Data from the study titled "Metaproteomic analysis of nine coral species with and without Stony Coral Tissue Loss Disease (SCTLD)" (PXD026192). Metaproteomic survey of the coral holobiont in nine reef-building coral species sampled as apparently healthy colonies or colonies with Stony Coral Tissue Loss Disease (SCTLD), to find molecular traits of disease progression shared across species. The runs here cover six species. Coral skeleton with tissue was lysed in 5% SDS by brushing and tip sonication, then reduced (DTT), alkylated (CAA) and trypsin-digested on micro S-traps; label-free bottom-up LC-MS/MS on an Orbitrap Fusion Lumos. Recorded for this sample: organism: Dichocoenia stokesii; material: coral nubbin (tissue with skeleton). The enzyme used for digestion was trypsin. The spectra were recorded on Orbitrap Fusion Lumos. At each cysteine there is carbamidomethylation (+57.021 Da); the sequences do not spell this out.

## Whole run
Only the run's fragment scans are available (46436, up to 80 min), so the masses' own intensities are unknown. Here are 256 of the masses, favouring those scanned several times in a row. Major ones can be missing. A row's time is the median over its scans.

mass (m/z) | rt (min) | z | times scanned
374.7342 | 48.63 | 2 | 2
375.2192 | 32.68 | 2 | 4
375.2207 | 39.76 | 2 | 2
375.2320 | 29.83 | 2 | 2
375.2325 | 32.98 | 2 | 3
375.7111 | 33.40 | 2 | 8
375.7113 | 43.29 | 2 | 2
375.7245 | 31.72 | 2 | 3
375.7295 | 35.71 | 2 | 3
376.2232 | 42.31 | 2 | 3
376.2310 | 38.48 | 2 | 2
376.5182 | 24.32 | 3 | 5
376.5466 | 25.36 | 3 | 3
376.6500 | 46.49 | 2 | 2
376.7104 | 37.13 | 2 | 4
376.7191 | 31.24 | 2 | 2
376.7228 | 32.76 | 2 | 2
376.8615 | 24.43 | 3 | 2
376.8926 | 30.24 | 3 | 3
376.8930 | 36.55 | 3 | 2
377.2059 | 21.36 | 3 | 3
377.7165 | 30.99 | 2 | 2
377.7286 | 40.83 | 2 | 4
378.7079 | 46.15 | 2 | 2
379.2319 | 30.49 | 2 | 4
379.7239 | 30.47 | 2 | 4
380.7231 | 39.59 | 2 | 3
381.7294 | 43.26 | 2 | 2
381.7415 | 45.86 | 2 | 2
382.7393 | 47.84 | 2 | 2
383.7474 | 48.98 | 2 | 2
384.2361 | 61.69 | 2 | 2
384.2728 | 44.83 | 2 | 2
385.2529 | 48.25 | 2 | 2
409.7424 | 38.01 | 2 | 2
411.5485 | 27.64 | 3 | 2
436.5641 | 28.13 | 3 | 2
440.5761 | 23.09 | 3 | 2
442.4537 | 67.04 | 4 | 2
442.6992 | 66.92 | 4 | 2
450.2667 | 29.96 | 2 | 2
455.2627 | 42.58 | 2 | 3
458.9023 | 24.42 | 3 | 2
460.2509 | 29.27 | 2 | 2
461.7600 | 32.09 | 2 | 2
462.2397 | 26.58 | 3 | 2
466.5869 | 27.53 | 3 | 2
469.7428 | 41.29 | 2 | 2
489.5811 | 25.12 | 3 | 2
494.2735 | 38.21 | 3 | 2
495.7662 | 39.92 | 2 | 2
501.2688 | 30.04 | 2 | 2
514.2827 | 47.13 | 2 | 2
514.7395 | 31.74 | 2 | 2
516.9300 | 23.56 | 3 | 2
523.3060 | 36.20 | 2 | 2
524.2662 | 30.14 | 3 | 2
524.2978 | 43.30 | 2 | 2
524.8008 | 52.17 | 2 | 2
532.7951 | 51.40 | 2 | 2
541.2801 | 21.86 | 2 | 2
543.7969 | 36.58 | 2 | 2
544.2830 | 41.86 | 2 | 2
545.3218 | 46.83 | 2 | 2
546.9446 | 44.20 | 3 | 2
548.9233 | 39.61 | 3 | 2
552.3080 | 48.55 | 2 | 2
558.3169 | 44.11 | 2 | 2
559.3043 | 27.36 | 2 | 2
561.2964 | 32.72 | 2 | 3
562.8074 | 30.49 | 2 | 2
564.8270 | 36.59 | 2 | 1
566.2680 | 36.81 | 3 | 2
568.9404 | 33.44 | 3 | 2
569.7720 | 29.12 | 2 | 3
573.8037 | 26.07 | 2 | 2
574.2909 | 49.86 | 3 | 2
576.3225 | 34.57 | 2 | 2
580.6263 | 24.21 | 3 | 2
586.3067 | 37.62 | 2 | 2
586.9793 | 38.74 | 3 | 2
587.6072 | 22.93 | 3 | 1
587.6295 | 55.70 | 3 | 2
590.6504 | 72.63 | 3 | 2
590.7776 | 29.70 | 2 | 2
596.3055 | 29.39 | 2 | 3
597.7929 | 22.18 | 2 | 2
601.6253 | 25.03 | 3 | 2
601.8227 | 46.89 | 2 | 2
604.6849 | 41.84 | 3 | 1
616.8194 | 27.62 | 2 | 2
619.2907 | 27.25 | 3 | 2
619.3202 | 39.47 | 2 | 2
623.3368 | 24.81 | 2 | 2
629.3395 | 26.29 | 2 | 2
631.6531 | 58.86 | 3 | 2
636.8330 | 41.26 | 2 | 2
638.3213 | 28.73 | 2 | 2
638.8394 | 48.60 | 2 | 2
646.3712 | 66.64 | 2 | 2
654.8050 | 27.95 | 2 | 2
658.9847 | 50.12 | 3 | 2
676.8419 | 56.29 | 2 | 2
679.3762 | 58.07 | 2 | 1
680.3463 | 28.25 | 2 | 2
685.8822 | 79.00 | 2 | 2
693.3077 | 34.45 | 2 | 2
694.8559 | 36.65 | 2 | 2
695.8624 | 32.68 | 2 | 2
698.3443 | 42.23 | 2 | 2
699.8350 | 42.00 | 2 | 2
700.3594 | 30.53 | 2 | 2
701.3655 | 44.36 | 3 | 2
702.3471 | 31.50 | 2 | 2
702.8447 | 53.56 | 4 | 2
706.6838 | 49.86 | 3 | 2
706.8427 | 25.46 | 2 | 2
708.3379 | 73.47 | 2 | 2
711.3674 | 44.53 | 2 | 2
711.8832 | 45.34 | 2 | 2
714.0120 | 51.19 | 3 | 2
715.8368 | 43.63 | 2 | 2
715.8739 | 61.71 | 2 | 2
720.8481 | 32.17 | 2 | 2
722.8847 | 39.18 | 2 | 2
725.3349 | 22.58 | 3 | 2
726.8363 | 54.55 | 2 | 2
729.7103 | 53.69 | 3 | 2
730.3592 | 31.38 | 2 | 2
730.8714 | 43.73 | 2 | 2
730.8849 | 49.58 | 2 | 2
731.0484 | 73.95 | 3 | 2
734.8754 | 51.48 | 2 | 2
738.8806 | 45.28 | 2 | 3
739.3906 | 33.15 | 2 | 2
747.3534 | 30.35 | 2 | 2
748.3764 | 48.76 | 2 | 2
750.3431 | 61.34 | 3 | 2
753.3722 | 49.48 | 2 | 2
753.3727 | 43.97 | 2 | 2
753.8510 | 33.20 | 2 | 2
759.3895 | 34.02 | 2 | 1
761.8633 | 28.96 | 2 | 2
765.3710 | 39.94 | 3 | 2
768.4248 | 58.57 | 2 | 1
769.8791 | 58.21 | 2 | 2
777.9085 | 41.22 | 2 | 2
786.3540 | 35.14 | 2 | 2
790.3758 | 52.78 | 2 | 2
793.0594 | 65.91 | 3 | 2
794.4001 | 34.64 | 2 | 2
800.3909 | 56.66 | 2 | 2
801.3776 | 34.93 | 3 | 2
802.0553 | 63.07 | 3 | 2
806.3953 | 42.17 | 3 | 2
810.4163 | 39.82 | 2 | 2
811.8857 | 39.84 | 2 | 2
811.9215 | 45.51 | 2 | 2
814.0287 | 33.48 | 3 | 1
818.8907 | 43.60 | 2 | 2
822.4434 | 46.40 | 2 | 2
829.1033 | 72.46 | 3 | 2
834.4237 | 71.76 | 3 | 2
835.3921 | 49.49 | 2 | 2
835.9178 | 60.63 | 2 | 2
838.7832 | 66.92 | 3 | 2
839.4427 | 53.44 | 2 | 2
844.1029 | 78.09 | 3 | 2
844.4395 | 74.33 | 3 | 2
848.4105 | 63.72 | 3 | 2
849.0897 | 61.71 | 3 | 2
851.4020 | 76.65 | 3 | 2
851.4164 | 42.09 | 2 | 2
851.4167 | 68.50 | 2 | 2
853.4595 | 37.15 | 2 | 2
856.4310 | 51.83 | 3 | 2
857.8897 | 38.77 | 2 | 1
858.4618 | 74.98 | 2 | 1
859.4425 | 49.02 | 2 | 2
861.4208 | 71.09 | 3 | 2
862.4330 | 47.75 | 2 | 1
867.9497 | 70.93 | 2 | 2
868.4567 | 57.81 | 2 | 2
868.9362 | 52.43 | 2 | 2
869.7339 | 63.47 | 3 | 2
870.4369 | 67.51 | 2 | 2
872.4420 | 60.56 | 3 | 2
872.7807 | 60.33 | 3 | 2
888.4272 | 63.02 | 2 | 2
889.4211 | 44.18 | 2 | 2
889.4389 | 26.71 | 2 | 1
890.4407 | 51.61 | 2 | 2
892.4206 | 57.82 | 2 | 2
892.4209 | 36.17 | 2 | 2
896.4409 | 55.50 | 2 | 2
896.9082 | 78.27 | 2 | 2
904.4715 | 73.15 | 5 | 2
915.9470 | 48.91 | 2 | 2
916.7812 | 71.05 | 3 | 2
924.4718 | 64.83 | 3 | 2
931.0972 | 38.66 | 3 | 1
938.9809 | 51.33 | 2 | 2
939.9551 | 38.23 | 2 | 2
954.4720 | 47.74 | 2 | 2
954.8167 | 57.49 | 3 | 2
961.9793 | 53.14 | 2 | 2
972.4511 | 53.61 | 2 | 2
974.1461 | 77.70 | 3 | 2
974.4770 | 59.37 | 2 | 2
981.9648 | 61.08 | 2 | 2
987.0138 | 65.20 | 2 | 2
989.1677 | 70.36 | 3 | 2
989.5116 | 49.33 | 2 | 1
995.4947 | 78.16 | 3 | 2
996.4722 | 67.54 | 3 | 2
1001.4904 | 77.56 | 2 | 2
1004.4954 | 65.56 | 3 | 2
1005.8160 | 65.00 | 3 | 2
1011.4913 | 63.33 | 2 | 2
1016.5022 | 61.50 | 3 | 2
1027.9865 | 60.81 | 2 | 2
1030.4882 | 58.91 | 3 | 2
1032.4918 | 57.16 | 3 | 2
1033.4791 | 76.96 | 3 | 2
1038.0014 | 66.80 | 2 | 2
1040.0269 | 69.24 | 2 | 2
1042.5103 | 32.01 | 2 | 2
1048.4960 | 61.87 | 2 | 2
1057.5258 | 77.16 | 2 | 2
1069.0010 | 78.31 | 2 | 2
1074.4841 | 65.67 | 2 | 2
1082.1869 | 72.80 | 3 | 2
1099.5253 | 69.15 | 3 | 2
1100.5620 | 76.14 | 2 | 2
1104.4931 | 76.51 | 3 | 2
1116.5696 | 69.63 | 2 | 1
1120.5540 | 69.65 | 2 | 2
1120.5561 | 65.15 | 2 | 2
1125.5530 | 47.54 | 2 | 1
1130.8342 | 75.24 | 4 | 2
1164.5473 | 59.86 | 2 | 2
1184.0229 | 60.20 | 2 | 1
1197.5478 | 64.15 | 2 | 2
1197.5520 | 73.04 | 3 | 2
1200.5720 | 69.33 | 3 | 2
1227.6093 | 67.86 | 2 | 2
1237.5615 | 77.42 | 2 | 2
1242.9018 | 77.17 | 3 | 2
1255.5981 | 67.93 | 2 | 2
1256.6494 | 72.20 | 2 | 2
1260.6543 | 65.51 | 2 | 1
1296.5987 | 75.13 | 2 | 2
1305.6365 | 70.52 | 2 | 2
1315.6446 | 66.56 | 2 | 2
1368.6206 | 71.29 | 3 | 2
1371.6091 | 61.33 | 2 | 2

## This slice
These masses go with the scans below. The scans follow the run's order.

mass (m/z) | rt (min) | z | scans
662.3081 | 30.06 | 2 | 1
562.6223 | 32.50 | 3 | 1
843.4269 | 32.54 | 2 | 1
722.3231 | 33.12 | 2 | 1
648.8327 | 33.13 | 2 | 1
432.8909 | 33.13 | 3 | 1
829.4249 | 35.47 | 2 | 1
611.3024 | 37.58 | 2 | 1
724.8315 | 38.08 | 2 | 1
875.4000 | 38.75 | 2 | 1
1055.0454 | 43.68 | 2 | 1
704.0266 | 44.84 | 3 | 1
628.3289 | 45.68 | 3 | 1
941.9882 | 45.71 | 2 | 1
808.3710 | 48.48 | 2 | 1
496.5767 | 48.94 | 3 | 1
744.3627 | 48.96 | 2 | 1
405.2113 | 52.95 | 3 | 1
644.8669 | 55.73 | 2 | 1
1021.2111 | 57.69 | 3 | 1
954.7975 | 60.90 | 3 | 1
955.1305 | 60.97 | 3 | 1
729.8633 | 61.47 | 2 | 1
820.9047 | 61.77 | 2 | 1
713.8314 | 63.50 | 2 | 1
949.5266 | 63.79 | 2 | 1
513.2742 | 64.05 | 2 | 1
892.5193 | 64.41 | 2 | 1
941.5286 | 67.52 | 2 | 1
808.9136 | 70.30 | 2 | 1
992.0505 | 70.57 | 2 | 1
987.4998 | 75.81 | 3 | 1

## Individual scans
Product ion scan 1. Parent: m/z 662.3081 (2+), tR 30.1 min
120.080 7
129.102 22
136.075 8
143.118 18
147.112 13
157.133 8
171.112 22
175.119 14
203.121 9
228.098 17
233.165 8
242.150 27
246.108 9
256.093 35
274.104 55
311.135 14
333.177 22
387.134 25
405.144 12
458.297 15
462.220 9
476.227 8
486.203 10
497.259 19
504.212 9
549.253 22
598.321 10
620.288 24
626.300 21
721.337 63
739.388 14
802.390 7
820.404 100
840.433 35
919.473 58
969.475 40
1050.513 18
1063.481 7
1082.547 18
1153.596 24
Ion assignments: y(1)+ +K = 147.112, y(3)+ +GE = 333.177, y(4)+ +E = 462.220, y(5)+ +S = 549.253, y(6)+ +A = 620.288, y(7)+ +T = 721.337, y(8)+ +V = 820.404, y(9)+ +V = 919.473, y(10)+ +M = 1050.513, b(3)+ +DGT = 274.104, b(4)+ +M = 405.144, b(5)+ +V = 504.212, y(1)-H2O+ = 129.102, y(8)-H2O+ = 802.390, b(3)-H2O+ = 256.093, b(4)-H2O+ = 387.134, b(5)-H2O+ = 486.203, a(3)+ = 246.108
Likeliest peptide: DGTMVVTASEGEK [99%]

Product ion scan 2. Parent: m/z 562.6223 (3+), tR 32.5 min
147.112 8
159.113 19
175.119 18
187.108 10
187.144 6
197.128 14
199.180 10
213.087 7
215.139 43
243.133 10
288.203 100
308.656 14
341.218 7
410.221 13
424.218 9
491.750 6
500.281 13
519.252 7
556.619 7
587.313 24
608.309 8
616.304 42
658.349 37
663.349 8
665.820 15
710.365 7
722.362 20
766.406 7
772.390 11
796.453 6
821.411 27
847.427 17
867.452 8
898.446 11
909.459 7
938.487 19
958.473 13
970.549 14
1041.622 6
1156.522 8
Ion assignments: no assignments
Likeliest peptide: not identified

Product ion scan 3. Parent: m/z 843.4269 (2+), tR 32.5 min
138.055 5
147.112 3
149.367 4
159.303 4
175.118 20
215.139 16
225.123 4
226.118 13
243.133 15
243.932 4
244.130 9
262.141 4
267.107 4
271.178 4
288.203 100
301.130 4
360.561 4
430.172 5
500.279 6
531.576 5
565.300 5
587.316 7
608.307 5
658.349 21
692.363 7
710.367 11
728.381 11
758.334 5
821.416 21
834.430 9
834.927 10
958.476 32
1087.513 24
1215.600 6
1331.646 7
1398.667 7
Ion assignments: no assignments
Likeliest peptide: unknown

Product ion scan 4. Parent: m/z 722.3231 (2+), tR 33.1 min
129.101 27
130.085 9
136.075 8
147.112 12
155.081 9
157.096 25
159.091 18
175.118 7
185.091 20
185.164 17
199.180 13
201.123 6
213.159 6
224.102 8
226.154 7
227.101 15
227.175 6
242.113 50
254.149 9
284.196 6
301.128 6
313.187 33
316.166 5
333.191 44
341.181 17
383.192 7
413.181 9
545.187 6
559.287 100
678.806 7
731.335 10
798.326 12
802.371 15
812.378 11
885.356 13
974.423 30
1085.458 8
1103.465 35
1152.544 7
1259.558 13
Ion assignments: y(1)+ +K = 147.112, y(2)+ +W = 333.191, y(4)+ +PE = 559.287, y(6)+ +GD = 731.335, y(7)+ +A = 802.371, y(10)+ +DGE = 1103.465, y(12)+ +GV = 1259.558, y(13)++ +P = 678.806, b(2)+ +SP = 185.091, b(3)+ +G = 242.113, b(4)+ +V = 341.181, b(10)+ = 885.356, y(1)-H2O+ = 129.101, y(1)-NH3+ = 130.085, y(2)-NH3+ = 316.166, y(10)-H2O+ = 1085.458, b(3)-H2O+ = 224.102, a(2)+ = 157.096, a(4)+ = 313.187, PG internal = 155.081, PE internal = 227.101, PGV internal = 254.149, PEW internal = 413.181, immonium W = 159.091
Likeliest peptide: SPGVDGEAGDPEWK [99%]

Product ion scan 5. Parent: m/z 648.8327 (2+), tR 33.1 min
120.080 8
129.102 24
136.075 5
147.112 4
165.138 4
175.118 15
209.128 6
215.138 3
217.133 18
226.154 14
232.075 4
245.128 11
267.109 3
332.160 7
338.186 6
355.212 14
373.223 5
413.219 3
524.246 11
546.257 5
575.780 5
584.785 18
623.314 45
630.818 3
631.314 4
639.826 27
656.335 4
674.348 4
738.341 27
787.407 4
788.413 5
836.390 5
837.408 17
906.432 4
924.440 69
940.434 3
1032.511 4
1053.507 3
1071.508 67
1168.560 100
Ion assignments: y(1)+ +R = 175.118, y(4)+ +GYE = 524.246, y(5)+ +V = 623.314, y(6)+ +D = 738.341, y(7)+ +V = 837.408, y(8)+ +S = 924.440, y(9)+ +F = 1071.508, y(10)+ +P = 1168.560, y(10)++ = 584.785, b(2)+ +KP = 226.154, b(3)+ +F = 373.223, b(6)+ +SVD = 674.348, y(8)-H2O+ = 906.432, y(9)-H2O+ = 1053.507, y(10)-H2O++ = 575.780, b(2)-NH3+ = 209.128, b(3)-H2O+ = 355.212, b(6)-H2O+ = 656.335, precursor-H2O++ = 639.826, PF-CO internal = 217.133, PF internal = 245.128, PFS internal = 332.160, PFSVD internal = 546.257, immonium F = 120.080, immonium Y = 136.075
Likeliest peptide: KPFSVDVGYER [99%]

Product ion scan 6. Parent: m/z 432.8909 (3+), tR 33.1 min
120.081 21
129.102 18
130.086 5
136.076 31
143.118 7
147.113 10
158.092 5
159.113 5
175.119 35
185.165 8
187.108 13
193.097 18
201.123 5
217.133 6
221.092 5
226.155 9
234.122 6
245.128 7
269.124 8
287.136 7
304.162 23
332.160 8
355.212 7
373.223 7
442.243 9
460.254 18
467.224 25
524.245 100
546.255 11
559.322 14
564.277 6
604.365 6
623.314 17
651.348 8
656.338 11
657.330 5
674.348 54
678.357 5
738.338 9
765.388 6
Same neutral mass as scan 5, in a different charge state and at about the same time. Recurring here: that scan's b(2)+, b(3)+, b(6)+, y(1)+, y(4)+, y(5)+ and y(6)+.
Ion assignments: y(1)+ +R = 175.119, y(2)+ +E = 304.162, y(3)+ +Y = 467.224, y(4)+ +G = 524.245, y(5)+ +V = 623.314, y(6)+ +D = 738.338, b(2)+ +KP = 226.155, b(3)+ +F = 373.223, b(4)+ +S = 460.254, b(5)+ +V = 559.322, b(6)+ +D = 674.348, y(1)-NH3+ = 158.092, y(2)-NH3+ = 287.136, b(3)-H2O+ = 355.212, b(4)-H2O+ = 442.243, b(6)-H2O+ = 656.338, SV-CO internal = 159.113, SV internal = 187.108, GY-CO internal = 193.097, PF-CO internal = 217.133, GY internal = 221.092, PF internal = 245.128, PFS internal = 332.160, PFSVD internal = 546.255, immonium F = 120.081, immonium Y = 136.076
Likeliest peptide: KPFSVDVGYER [99%]

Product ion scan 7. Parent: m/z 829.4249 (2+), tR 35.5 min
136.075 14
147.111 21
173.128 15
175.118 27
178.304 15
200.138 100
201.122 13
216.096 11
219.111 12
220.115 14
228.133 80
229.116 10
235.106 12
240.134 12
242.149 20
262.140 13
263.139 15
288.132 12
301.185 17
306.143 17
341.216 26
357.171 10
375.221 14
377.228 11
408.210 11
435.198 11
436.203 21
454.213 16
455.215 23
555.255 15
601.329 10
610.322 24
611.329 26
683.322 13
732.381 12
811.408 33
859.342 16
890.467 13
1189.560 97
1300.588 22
Ion assignments: no assignments
Likeliest peptide: unidentified

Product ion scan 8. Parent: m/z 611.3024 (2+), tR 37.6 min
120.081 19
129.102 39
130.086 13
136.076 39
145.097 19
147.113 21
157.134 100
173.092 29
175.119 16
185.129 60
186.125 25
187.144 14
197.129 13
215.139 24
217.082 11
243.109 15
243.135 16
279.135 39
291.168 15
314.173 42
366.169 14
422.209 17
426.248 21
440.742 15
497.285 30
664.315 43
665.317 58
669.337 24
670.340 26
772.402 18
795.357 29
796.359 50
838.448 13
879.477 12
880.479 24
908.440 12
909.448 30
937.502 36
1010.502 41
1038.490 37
Ion assignments: y(1)+ +K = 147.113, y(3)+ +GS = 291.168, y(4)+ +M = 422.209, y(7)+ +GGQ = 664.315, y(8)+ +M = 795.357, y(9)+ +L = 908.440, b(2)+ +AI = 185.129, b(3)+ +E = 314.173, y(1)-H2O+ = 129.102, y(1)-NH3+ = 130.086, a(2)+ = 157.134, GGQ internal = 243.109
Likeliest peptide: AIELMGGQMGSK [99%]

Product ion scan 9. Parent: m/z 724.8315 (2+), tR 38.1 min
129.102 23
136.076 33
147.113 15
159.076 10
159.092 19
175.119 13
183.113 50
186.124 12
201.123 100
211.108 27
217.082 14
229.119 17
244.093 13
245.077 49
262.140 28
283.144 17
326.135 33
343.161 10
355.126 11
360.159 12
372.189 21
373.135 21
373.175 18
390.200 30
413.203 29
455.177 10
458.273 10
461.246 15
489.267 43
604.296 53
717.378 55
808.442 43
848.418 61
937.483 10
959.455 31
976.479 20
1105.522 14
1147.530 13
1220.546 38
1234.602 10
Ion assignments: no assignments
Likeliest peptide: none found

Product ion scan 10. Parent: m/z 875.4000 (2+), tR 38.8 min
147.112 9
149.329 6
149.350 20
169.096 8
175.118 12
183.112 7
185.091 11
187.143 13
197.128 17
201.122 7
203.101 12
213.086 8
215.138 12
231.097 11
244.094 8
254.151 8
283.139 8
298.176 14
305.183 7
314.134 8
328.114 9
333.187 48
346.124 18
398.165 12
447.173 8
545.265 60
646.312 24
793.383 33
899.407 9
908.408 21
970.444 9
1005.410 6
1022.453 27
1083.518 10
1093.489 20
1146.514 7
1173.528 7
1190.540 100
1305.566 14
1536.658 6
Ion assignments: y(1)+ +R = 175.118, y(3)+ +TG = 333.187, y(5)+ +PD = 545.265, y(6)+ +T = 646.312, y(7)+ +F = 793.383, y(8)+ +D = 908.408, y(9)+ +N = 1022.453, y(10)+ +A = 1093.489, y(11)+ +P = 1190.540, y(12)+ +D = 1305.566, b(2)+ +IT = 215.138, b(2)-H2O+ = 197.128, b(3)-H2O+ = 298.176, a(2)+ = 187.143, PA internal = 169.096, DP-CO internal = 185.091, TT internal = 203.101, DP internal = 213.086, TE internal = 231.097, PAN internal = 283.139, TPD internal = 314.134, TED-H2O internal = 328.114, TED internal = 346.124, DPAN internal = 398.165, TTED internal = 447.173
Likeliest peptide: ITTEDPANDFTPDTGR [99%]

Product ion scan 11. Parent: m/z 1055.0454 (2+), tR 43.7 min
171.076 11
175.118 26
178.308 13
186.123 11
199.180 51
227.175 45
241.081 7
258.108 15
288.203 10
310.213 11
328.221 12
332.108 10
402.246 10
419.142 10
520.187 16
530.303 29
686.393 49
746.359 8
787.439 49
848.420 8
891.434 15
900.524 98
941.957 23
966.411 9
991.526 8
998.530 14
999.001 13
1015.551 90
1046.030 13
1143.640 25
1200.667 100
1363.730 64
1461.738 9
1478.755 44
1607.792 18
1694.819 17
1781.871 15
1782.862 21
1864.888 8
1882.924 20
Ion assignments: y(1)+ +R = 175.118, y(2)+ +L = 288.203, y(3)+ +N = 402.246, y(4)+ +Q = 530.303, y(6)+ +GV = 686.393, y(7)+ +T = 787.439, y(8)+ +L = 900.524, y(9)+ +D = 1015.551, y(10)+ +K = 1143.640, y(11)+ +G = 1200.667, y(12)+ +Y = 1363.730, y(13)+ +D = 1478.755, y(14)+ +E = 1607.792, y(15)+ +S = 1694.819, y(16)+ +S = 1781.871, y(16)++ = 891.434, y(17)+ +T = 1882.924, y(17)++ = 941.957, b(2)+ +LL = 227.175, b(3)+ +T = 328.221, b(7)+ = 746.359, y(9)-NH3+ = 998.530, y(13)-NH3+ = 1461.738, y(17)-H2O+ = 1864.888, b(3)-H2O+ = 310.213, a(2)+ = 199.180, precursor-H2O++ = 1046.030, GK internal = 186.123, SED internal = 332.108, SSED internal = 419.142, y(16)+ M+1 = 1782.862
Likeliest peptide: LLTSSEDYGKDLTGVQNLR [99%]

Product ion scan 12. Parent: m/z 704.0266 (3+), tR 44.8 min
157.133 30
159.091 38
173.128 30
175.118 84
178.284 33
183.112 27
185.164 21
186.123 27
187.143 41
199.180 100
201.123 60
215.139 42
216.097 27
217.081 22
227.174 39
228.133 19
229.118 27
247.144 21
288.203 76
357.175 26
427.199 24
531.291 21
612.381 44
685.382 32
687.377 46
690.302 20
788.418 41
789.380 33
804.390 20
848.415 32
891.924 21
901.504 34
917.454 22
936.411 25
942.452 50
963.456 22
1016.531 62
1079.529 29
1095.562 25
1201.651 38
Relative to scan 11, the neutral mass is about 0.98 Da heavier. Shared peaks include scan 11's b(2)+, y(1)+ and y(2)+. Shifted by that mass: that scan's y(4)+ to 531.291, y(6)+ to 687.377, y(7)+ to 788.418, y(8)+ to 901.504, y(9)+ to 1016.531.
Ion assignments: y(1)+ +R = 175.118, y(2)+ +L = 288.203, y(4)+ +QN(deam) = 531.291, y(6)+ +GV = 687.377, y(7)+ +T = 788.418, y(8)+ +L = 901.504, y(9)+ +D = 1016.531, y(11)+ +GK = 1201.651, y(15)++ = 848.415, y(16)++ +S = 891.924, y(17)++ +T = 942.452, b(2)+ +LL = 227.174, a(2)+ = 199.180, GK internal = 186.123, LT-CO internal = 187.143, DL-CO internal = 201.123, LT internal = 215.139, SE internal = 217.081, VQ internal = 228.133, DL internal = 229.118, QN(deam)L internal = 357.175
Likeliest peptide: LLTSSEDYGKDLTGVQN(deam)LR [95%]

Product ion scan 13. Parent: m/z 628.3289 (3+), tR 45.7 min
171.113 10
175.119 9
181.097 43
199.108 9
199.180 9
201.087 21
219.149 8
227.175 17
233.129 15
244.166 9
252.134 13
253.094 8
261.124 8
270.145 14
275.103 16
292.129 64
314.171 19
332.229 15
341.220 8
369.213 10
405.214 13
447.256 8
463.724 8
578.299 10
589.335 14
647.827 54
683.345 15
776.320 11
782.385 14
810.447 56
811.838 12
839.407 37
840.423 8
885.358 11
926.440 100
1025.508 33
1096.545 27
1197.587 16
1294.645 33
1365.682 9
Ion assignments: y(3)+ +GKK = 332.229, y(4)+ +D = 447.256, y(9)+ = 926.440, y(9)++ = 463.724, y(10)+ +V = 1025.508, y(11)+ +A = 1096.545, y(12)+ +T = 1197.587, y(13)+ +P = 1294.645, y(13)++ = 647.827, y(14)+ +A = 1365.682, y(14)++ = 683.345, b(2)+ +YQ = 292.129, b(3)+ +I = 405.214, b(5)+ +LA = 589.335, b(2)-NH3+ = 275.103, AV internal = 171.113, PT-H2O internal = 181.097, PT internal = 199.108, IL-CO internal = 199.180, IL internal = 227.175, APT-H2O internal = 252.134, APT internal = 270.145, PTAV internal = 369.213
Likeliest peptide: YQILAPTAVAGGFM(ox)DGKK [99%]

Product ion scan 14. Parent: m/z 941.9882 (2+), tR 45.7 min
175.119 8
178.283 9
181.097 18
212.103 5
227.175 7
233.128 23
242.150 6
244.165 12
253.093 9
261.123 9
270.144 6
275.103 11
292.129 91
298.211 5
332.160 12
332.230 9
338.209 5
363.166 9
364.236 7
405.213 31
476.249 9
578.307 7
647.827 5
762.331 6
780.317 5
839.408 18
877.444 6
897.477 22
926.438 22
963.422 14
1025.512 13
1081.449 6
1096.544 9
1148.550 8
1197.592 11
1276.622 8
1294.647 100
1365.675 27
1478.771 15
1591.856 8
The same neutral mass as scan 13, in a different charge state and at about the same time. The peaks in common include scan 13's y(3)+, y(9)+, y(10)+, y(11)+, y(12)+, y(13)+, y(13)++ and y(14)+.
Ion assignments: y(3)+ +GKK = 332.230, y(9)+ = 926.438, y(10)+ +V = 1025.512, y(11)+ +A = 1096.544, y(12)+ +T = 1197.592, y(13)+ +P = 1294.647, y(13)++ = 647.827, y(14)+ +A = 1365.675, y(15)+ +L = 1478.771, y(16)+ +I = 1591.856, b(2)+ +YQ = 292.129, b(3)+ +I = 405.213, y(13)-H2O+ = 1276.622, b(2)-NH3+ = 275.103, IL internal = 227.175, QI internal = 242.150, APT internal = 270.144, ILA internal = 298.211
Likeliest peptide: YQILAPTAVAGGFM(ox)DGKK [99%]

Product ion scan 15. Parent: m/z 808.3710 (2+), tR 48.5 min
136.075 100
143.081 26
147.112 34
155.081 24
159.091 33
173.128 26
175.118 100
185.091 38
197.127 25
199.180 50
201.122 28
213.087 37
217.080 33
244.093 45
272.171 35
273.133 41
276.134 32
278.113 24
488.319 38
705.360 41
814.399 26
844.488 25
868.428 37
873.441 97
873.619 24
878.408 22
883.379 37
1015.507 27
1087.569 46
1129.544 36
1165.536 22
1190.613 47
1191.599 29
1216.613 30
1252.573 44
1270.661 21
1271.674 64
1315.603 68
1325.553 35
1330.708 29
Ion assignments: y(1)+ +R = 175.118, y(2)+ +P = 272.171, y(6)+ = 705.360, y(7)+ +Y = 868.428, y(9)+ +NF = 1129.544, y(11)+ +GE = 1315.603, a(2)+ = 273.133, immonium Y = 136.075, immonium W = 159.091
Likeliest peptide: NWGENFYGVNYPR [99%]

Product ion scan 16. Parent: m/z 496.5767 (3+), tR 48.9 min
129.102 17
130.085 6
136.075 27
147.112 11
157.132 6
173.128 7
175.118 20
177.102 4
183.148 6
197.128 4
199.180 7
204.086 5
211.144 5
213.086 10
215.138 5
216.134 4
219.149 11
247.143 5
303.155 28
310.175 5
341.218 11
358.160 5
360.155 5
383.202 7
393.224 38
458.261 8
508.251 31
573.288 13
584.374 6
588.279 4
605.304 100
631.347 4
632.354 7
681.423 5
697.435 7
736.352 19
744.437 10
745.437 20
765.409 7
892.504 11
Ion assignments: y(1)+ +R = 175.118, y(3)+ +FA = 393.224, y(4)+ +D = 508.251, y(5)+ +P = 605.304, y(5)++ = 303.155, b(2)+ +SK = 216.134, b(4)+ +IE = 458.261, b(5)+ +D = 573.288, b(6)+ +Y = 736.352, y(5)-NH3+ = 588.279, PD internal = 213.086, IED internal = 358.160, FPD internal = 360.155, immonium Y = 136.075
Likeliest peptide: SKIEDYFPDFAR [99%]

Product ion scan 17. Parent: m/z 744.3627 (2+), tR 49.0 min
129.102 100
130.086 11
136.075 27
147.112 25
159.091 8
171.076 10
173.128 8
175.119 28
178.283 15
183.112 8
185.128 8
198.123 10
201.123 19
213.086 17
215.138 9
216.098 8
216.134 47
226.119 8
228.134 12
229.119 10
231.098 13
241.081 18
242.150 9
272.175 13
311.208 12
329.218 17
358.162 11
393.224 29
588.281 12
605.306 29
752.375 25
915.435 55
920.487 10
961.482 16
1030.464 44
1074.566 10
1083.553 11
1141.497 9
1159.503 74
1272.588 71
Same neutral mass as scan 16, at another charge and at about the same time. Recurring here: scan 16's b(2)+, y(1)+, y(3)+ and y(5)+.
Ion assignments: y(1)+ +R = 175.119, y(3)+ +FA = 393.224, y(5)+ +PD = 605.306, y(6)+ +F = 752.375, y(7)+ +Y = 915.435, y(8)+ +D = 1030.464, y(9)+ +E = 1159.503, y(10)+ +I = 1272.588, b(2)+ +SK = 216.134, b(3)+ +I = 329.218, y(5)-NH3+ = 588.281, y(9)-H2O+ = 1141.497, b(2)-H2O+ = 198.123, b(3)-H2O+ = 311.208, PD internal = 213.086, IED internal = 358.162, immonium Y = 136.075
Likeliest peptide: SKIEDYFPDFAR [99%]

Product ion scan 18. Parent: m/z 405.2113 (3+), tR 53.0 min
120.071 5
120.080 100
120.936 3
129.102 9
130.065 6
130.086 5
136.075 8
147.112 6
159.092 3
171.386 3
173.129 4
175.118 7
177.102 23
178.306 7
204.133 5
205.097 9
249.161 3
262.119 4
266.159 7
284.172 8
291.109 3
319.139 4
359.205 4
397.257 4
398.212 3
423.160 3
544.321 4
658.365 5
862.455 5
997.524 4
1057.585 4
Ion assignments: y(1)+ +K = 147.112, y(2)+ +H = 284.172, y(3)+ +L = 397.257, y(4)+ +F = 544.321, y(5)+ +N = 658.365, y(7)+ +GF = 862.455, b(2)+ +FG = 205.097, y(1)-H2O+ = 129.102, y(1)-NH3+ = 130.086, y(2)-H2O+ = 266.159, a(2)+ = 177.102, FN internal = 262.119, GFN internal = 319.139, immonium F = 120.080
Likeliest peptide: FGFGFNFLHK [98%]

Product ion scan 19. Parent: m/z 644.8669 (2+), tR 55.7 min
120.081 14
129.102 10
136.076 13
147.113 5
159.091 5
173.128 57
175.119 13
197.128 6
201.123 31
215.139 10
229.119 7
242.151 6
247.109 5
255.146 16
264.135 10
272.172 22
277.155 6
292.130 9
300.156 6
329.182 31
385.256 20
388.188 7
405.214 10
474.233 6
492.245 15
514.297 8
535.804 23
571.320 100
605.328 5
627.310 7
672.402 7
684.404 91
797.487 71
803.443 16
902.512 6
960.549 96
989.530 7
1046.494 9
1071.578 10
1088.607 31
Ion assignments: y(1)+ +R = 175.119, y(2)+ +P = 272.172, y(3)+ +L = 385.256, y(4)+ +E = 514.297, y(5)+ +G = 571.320, y(6)+ +L = 684.404, y(7)+ +L = 797.487, y(8)+ +Y = 960.549, y(9)+ +Q = 1088.607, b(2)+ +SL = 201.123, b(3)+ +Q = 329.182, b(4)+ +Y = 492.245, b(5)+ +L = 605.328, y(2)-NH3+ = 255.146, y(5)-H2O++ = 277.155, y(9)-NH3+ = 1071.578, y(9)-H2O++ = 535.804, b(4)-H2O+ = 474.233, a(2)+ = 173.128, LQ internal = 242.151, QY-CO internal = 264.135, QY internal = 292.130, LGE internal = 300.156, LQY internal = 405.214, immonium Y = 136.076
Likeliest peptide: SLQYLLGELPR [99%]

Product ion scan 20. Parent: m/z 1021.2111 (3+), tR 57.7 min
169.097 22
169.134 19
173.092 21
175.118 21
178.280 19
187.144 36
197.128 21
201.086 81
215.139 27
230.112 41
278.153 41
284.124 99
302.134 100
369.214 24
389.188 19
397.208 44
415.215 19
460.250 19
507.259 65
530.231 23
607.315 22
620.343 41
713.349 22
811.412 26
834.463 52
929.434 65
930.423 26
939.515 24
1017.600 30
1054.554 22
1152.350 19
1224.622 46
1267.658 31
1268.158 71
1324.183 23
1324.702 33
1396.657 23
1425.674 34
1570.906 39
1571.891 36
Ion assignments: y(2)+ +MK = 278.153, y(4)+ +TQ = 507.259, y(5)+ +I = 620.343, y(24)++ = 1267.658, b(2)+ +AE = 201.086, b(3)+ +T = 302.134, b(4)+ +I = 415.215, y(3)-NH3+ = 389.188, b(3)-H2O+ = 284.124, b(4)-H2O+ = 397.208, a(2)+ = 173.092, PV-CO internal = 169.134, TI-CO internal = 187.144, PV internal = 197.128, TI internal = 215.139, TQ internal = 230.112, y(24)++ M+1 = 1268.158
Likeliest peptide: AETILSGTVIRPVEDGSQSSTVTIITQMK [90%]

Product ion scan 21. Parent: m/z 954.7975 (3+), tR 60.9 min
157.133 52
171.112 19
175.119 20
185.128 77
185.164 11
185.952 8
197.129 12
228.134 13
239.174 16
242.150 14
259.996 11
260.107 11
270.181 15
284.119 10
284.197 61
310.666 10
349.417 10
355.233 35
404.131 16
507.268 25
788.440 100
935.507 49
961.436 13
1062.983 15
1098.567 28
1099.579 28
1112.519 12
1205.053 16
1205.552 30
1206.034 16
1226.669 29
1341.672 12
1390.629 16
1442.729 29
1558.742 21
Ion assignments: y(1)+ +R = 175.119, y(5)+ = 507.268, y(8)+ +PAL = 788.440, y(9)+ +F = 935.507, y(10)+ +Y = 1098.567, y(11)+ +K = 1226.669, y(13)+ +TD = 1442.729, y(21)++ = 1205.053, b(2)+ +AL = 185.128, b(3)+ +V = 284.197, b(4)+ +A = 355.233, a(2)+ = 157.133, VA internal = 171.112, AVG internal = 228.134, ALG internal = 242.150, VC internal = 260.107, VAV internal = 270.181, y(10)+ M+1 = 1099.579, y(21)++ M+1 = 1205.552
Likeliest peptide: ALVAVGEVCQDYDTDKYFPALGFGAR [90%]

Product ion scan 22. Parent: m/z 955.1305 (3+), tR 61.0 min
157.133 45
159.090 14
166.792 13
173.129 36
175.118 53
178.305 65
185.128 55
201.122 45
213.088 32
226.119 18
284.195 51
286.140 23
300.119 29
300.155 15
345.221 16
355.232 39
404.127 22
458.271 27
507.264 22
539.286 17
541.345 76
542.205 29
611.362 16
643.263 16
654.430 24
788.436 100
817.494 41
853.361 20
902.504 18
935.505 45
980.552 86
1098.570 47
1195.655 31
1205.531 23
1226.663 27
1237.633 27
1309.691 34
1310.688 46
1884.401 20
Ion assignments: y(1)+ +R = 175.118, y(5)+ = 507.264, y(8)+ +PAL = 788.436, y(9)+ +F = 935.505, y(10)+ +Y = 1098.570, y(11)+ +K = 1226.663, b(2)+ +AL = 185.128, b(3)+ +V = 284.195, b(4)+ +A = 355.232, a(2)+ = 157.133, VGE internal = 286.140
Likeliest peptide: ALVAVGEVCQDYDTDKYFPALGFGAR selected as M+1 [70%]; ALVAVGEVCQ(deam)DYDTDKYFPALGFGAR [15%]
A deamidated peptide is hard to tell from a heavier isotope of the unmodified one.

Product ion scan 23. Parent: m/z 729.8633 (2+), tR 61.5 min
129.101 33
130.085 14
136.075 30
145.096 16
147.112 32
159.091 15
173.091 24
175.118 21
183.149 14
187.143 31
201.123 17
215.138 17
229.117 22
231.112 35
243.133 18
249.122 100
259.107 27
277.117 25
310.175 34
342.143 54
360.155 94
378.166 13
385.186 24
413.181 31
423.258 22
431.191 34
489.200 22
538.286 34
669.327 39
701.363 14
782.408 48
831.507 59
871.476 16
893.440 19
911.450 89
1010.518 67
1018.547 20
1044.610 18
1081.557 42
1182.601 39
Ion assignments: y(1)+ +K = 147.112, y(2)+ +Y = 310.175, y(3)+ +L = 423.258, y(4)+ +D = 538.286, y(5)+ +M = 669.327, y(6)+ +L = 782.408, y(7)+ +E = 911.450, y(8)+ +V = 1010.518, y(9)+ +A = 1081.557, y(10)+ +T = 1182.601, b(2)+ +EF = 277.117, b(3)+ +T = 378.166, y(1)-H2O+ = 129.101, y(1)-NH3+ = 130.085, y(7)-H2O+ = 893.440, b(2)-H2O+ = 259.107, b(3)-H2O+ = 360.155, b(4)-H2O+ = 431.191, a(2)+ = 249.122, TA-CO internal = 145.096, TA internal = 173.091, VE-CO internal = 201.123, EL-CO internal = 215.138, VE internal = 229.117, EL internal = 243.133, ELMD internal = 489.200, immonium Y = 136.075
Likeliest peptide: EFTAVELMDLYK [99%]

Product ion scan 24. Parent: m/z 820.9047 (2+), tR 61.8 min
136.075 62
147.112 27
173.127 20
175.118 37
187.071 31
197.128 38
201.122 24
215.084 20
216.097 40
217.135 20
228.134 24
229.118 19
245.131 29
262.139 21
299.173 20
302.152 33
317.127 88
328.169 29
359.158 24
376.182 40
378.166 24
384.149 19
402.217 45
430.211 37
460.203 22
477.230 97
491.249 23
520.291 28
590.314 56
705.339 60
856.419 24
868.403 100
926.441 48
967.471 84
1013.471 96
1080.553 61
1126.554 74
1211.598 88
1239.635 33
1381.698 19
Ion assignments: y(1)+ +K = 147.112, y(2)+ +D = 262.139, y(3)+ +N = 376.182, y(4)+ +T = 477.230, y(5)+ +I = 590.314, y(6)+ +D = 705.339, y(7)+ +Y = 868.403, y(8)+ +V = 967.471, y(9)+ +L = 1080.553, y(10)+ +M = 1211.598, y(12)+ +GI = 1381.698, b(4)+ = 317.127, b(5)+ +I = 430.211, y(3)-NH3+ = 359.158, y(4)-NH3+ = 460.203, a(5)+ = 402.217, DI-CO internal = 201.122, TN internal = 216.097, IM-CO internal = 217.135, DI internal = 229.118, IM internal = 245.131, MGI internal = 302.152, VYD internal = 378.166, LVYD internal = 491.249, immonium Y = 136.075
Likeliest peptide: GAMGIMLVYDITNDK [99%]

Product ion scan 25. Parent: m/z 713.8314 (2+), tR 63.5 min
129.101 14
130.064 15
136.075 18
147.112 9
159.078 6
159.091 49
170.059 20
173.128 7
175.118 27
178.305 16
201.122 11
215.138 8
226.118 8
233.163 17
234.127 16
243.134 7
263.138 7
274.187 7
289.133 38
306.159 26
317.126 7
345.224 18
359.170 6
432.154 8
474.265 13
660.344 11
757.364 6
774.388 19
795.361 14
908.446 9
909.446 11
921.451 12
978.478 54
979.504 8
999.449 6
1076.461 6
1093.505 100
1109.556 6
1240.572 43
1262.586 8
Ion assignments: y(1)+ +R = 175.118, y(3)+ +GL = 345.224, y(4)+ +E = 474.265, y(5)+ +W = 660.344, y(6)+ +N = 774.388, y(7)+ +F = 921.451, y(8)+ +G = 978.478, y(9)+ +D = 1093.505, y(10)+ +F = 1240.572, y(6)-NH3+ = 757.364, a(2)+ = 306.159, immonium W = 159.091
Likeliest peptide: WFDGFNWEGLR [99%]

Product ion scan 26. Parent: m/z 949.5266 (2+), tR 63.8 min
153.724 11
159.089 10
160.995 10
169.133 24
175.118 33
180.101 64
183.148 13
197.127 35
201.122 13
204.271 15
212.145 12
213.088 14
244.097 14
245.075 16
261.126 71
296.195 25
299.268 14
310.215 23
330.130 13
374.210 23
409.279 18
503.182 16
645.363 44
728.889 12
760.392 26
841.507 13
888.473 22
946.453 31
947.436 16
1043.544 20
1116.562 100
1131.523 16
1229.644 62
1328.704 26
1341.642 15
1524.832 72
Ion assignments: y(1)+ +R = 175.118, y(6)+ = 645.363, y(7)+ +D = 760.392, y(9)+ +AD = 946.453, y(11)+ +GL = 1116.562, y(12)+ +I = 1229.644, y(13)+ +V = 1328.704, y(15)+ +PV = 1524.832, b(2)+ +LM(ox) = 261.126, b(3)+ +L = 374.210, b(2)-CH4SO+ = 197.127, PVV internal = 296.195, LPVV internal = 409.279
Likeliest peptide: LM(ox)LPVVIGLADDSVANVR [99%]

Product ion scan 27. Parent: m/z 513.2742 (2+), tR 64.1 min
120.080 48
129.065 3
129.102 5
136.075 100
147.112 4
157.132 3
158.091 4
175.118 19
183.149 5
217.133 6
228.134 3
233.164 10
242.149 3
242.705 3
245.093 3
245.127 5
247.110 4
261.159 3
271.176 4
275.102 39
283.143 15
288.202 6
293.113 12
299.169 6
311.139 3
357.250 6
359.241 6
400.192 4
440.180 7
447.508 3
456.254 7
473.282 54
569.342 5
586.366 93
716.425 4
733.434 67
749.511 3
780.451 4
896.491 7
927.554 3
Ion assignments: y(1)+ +R = 175.118, y(2)+ +L = 288.202, y(3)+ +A = 359.241, y(5)+ +VQ = 586.366, y(6)+ +F = 733.434, y(7)+ +Y = 896.491, b(2)+ +EY = 293.113, b(3)+ +F = 440.180, y(1)-NH3+ = 158.091, y(2)-NH3+ = 271.176, y(5)-NH3+ = 569.342, b(2)-H2O+ = 275.102, VQ internal = 228.134, YF-CO internal = 283.143, VQA internal = 299.169, YF internal = 311.139, immonium F = 120.080, immonium Y = 136.075
Likeliest peptide: EYFVQALR [99%]

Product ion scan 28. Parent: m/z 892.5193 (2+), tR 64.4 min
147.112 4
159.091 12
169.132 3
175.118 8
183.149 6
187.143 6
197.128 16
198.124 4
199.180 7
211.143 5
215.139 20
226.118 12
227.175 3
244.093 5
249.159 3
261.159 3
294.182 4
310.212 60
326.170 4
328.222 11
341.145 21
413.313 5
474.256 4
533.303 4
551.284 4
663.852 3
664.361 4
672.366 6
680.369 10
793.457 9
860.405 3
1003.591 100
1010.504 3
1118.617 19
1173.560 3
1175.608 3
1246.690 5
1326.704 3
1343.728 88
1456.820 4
Ion assignments: y(1)+ +R = 175.118, y(5)+ = 533.303, y(6)+ +F = 680.369, y(7)+ +L = 793.457, y(9)+ +PI = 1003.591, y(10)+ +D = 1118.617, y(12)+ +PQ = 1343.728, y(12)++ = 672.366, y(13)+ +I = 1456.820, b(2)+ +LT = 215.139, b(3)+ +I = 328.222, y(12)-NH3+ = 1326.704, y(12)-NH3++ = 663.852, b(2)-H2O+ = 197.128, b(3)-H2O+ = 310.212, a(2)+ = 187.143, IP-CO internal = 183.149, PQ-CO internal = 198.124, II-CO internal = 199.180, IP internal = 211.143, PQ internal = 226.118, II internal = 227.175, QD internal = 244.093, LF internal = 261.159, DPI internal = 326.170, PQD internal = 341.145, PQDPI internal = 551.284, PQDPIL internal = 664.361
Likeliest peptide: LTIIPQDPILFSGTLR [99%]

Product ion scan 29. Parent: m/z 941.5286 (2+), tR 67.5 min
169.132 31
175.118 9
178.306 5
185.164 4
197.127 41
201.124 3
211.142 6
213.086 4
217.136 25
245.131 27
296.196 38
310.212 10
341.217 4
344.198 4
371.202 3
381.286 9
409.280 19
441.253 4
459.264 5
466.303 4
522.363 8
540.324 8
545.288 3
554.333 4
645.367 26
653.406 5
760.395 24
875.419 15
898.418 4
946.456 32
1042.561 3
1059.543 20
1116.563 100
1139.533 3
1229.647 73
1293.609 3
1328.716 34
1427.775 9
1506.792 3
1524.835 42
Compared with scan 26, this peptide measures about 16.00 Da lighter. Recurring here: scan 26's y(1)+, y(6)+, y(7)+, y(9)+, y(11)+, y(12)+, y(13)+ and y(15)+. Moved by the same mass: that scan's b(2)+ to 245.131.
Ion assignments: y(1)+ +R = 175.118, y(4)+ +ANV = 459.264, y(6)+ +SV = 645.367, y(7)+ +D = 760.395, y(8)+ +D = 875.419, y(9)+ +A = 946.456, y(10)+ +L = 1059.543, y(11)+ +G = 1116.563, y(12)+ +I = 1229.647, y(13)+ +V = 1328.716, y(14)+ +V = 1427.775, y(15)+ +P = 1524.835, b(2)+ +LM = 245.131, b(5)+ +LPV = 554.333, b(6)+ +V = 653.406, y(3)-NH3+ = 371.202, y(4)-H2O+ = 441.253, a(2)+ = 217.136, PV-CO internal = 169.132, PV internal = 197.127, LP internal = 211.142, PVV internal = 296.196, LPV internal = 310.212, LPVV internal = 409.280, PVVIG internal = 466.303
Likeliest peptide: LMLPVVIGLADDSVANVR [99%]

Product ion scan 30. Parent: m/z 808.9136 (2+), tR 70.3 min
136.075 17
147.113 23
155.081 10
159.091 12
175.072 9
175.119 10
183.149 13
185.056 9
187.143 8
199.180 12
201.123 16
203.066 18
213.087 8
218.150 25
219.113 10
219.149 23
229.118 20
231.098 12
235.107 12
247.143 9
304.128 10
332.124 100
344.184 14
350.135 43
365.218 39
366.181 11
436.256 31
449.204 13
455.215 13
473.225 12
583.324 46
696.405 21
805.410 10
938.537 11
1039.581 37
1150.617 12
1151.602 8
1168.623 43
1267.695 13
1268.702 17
Ion assignments: y(1)+ +K = 147.113, y(2)+ +A = 218.150, y(3)+ +F = 365.218, y(4)+ +A = 436.256, y(5)+ +F = 583.324, y(6)+ +I = 696.405, y(8)+ +EL = 938.537, y(9)+ +T = 1039.581, y(10)+ +E = 1168.623, y(11)+ +V = 1267.695, b(2)+ +DS = 203.066, b(3)+ +F = 350.135, b(4)+ +V = 449.204, y(2)-NH3+ = 201.123, y(10)-H2O+ = 1150.617, y(10)-NH3+ = 1151.602, b(2)-H2O+ = 185.056, b(3)-H2O+ = 332.124, a(2)+ = 175.072, ET-H2O internal = 213.087, FA internal = 219.113, FV-CO internal = 219.149, VE internal = 229.118, ET internal = 231.098, SF internal = 235.107, FV internal = 247.143, TEL internal = 344.184, FAF internal = 366.181, ETEL internal = 473.225, y(11)+ M+1 = 1268.702
Likeliest peptide: DSFVETELIFAFAK [99%]

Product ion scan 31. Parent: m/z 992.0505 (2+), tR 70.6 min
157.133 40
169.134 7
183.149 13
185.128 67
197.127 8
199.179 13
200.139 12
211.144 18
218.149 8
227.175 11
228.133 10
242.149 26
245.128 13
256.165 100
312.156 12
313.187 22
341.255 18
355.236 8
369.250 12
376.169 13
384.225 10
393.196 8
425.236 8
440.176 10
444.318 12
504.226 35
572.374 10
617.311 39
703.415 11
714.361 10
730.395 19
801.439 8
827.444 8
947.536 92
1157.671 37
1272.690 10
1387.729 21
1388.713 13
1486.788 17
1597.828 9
Ion assignments: y(2)+ +AK = 218.149, y(4)+ +LL = 444.318, y(5)+ +Q = 572.374, y(6)+ +M = 703.415, y(8)+ +PF = 947.536, y(10)+ +PI = 1157.671, y(11)+ +D = 1272.690, y(12)+ +D = 1387.729, y(13)+ +V = 1486.788, b(2)+ +AL = 185.128, b(3)+ +A = 256.165, b(4)+ +I = 369.250, y(2)-H2O+ = 200.139, y(14)-NH3+ = 1597.828, a(2)+ = 157.133, a(4)+ = 341.255, PI-CO internal = 183.149, LL-CO internal = 199.179, PI internal = 211.144, LL internal = 227.175, QV internal = 228.133, IQ internal = 242.149, PF internal = 245.128, AIQ internal = 313.187, PFM internal = 376.169, PFMQ internal = 504.226, PFMQL internal = 617.311, PIPFMQ internal = 714.361, PFMQLL internal = 730.395
Likeliest peptide: ALAIQVDDPIPFMQLLAK [99%]

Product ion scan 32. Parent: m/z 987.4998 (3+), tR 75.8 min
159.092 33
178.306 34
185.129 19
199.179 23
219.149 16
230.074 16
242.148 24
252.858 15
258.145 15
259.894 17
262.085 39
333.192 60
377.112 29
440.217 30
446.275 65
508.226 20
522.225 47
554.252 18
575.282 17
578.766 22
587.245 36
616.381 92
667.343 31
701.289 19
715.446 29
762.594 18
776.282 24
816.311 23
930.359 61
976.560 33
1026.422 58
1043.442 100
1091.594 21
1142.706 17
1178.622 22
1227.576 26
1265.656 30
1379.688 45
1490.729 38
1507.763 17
Ion assignments: y(2)+ +WK = 333.192, y(3)+ +L = 446.275, y(5)+ +GL = 616.381, y(6)+ +V = 715.446, y(8)+ +NF = 976.560, y(9)+ +D = 1091.594, y(10)+ +S = 1178.622, y(11)+ +S = 1265.656, y(12)+ +N = 1379.688, y(13)+ +Q = 1507.763, b(11)+ = 1227.576, y(13)-NH3+ = 1490.729, DPLN internal = 440.217, PLNDNI internal = 667.343, immonium W = 159.092
Likeliest peptide: NMDPLNDNIISLLQNSSDNFVGLLWK [90%]

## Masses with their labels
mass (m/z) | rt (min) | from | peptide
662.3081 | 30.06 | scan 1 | DGTMVVTASEGEK
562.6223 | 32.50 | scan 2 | unlabelled
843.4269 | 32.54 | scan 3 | unlabelled
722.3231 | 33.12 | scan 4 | SPGVDGEAGDPEWK
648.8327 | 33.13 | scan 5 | KPFSVDVGYER
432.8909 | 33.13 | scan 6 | KPFSVDVGYER
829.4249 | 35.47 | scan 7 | unlabelled
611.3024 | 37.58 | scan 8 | AIELMGGQMGSK
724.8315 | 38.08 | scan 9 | unlabelled
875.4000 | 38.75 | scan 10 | ITTEDPANDFTPDTGR
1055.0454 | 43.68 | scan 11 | LLTSSEDYGKDLTGVQNLR
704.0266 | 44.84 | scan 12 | LLTSSEDYGKDLTGVQN(deam)LR
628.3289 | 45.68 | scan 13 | YQILAPTAVAGGFM(ox)DGKK
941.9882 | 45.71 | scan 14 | YQILAPTAVAGGFM(ox)DGKK
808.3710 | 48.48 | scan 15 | NWGENFYGVNYPR
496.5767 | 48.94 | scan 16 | SKIEDYFPDFAR
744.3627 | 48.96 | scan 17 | SKIEDYFPDFAR
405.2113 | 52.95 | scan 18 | FGFGFNFLHK
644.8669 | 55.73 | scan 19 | SLQYLLGELPR
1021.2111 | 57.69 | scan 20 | AETILSGTVIRPVEDGSQSSTVTIITQMK
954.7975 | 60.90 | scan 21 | ALVAVGEVCQDYDTDKYFPALGFGAR
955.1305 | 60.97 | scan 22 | ALVAVGEVCQDYDTDKYFPALGFGAR selected as M+1 (uncertain)
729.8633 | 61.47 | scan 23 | EFTAVELMDLYK
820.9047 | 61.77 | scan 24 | GAMGIMLVYDITNDK
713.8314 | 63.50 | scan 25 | WFDGFNWEGLR
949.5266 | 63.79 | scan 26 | LM(ox)LPVVIGLADDSVANVR
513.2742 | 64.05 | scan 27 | EYFVQALR
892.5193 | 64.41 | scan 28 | LTIIPQDPILFSGTLR
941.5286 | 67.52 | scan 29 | LMLPVVIGLADDSVANVR
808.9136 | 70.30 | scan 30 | DSFVETELIFAFAK
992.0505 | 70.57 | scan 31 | ALAIQVDDPIPFMQLLAK
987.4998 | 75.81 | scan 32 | NMDPLNDNIISLLQNSSDNFVGLLWK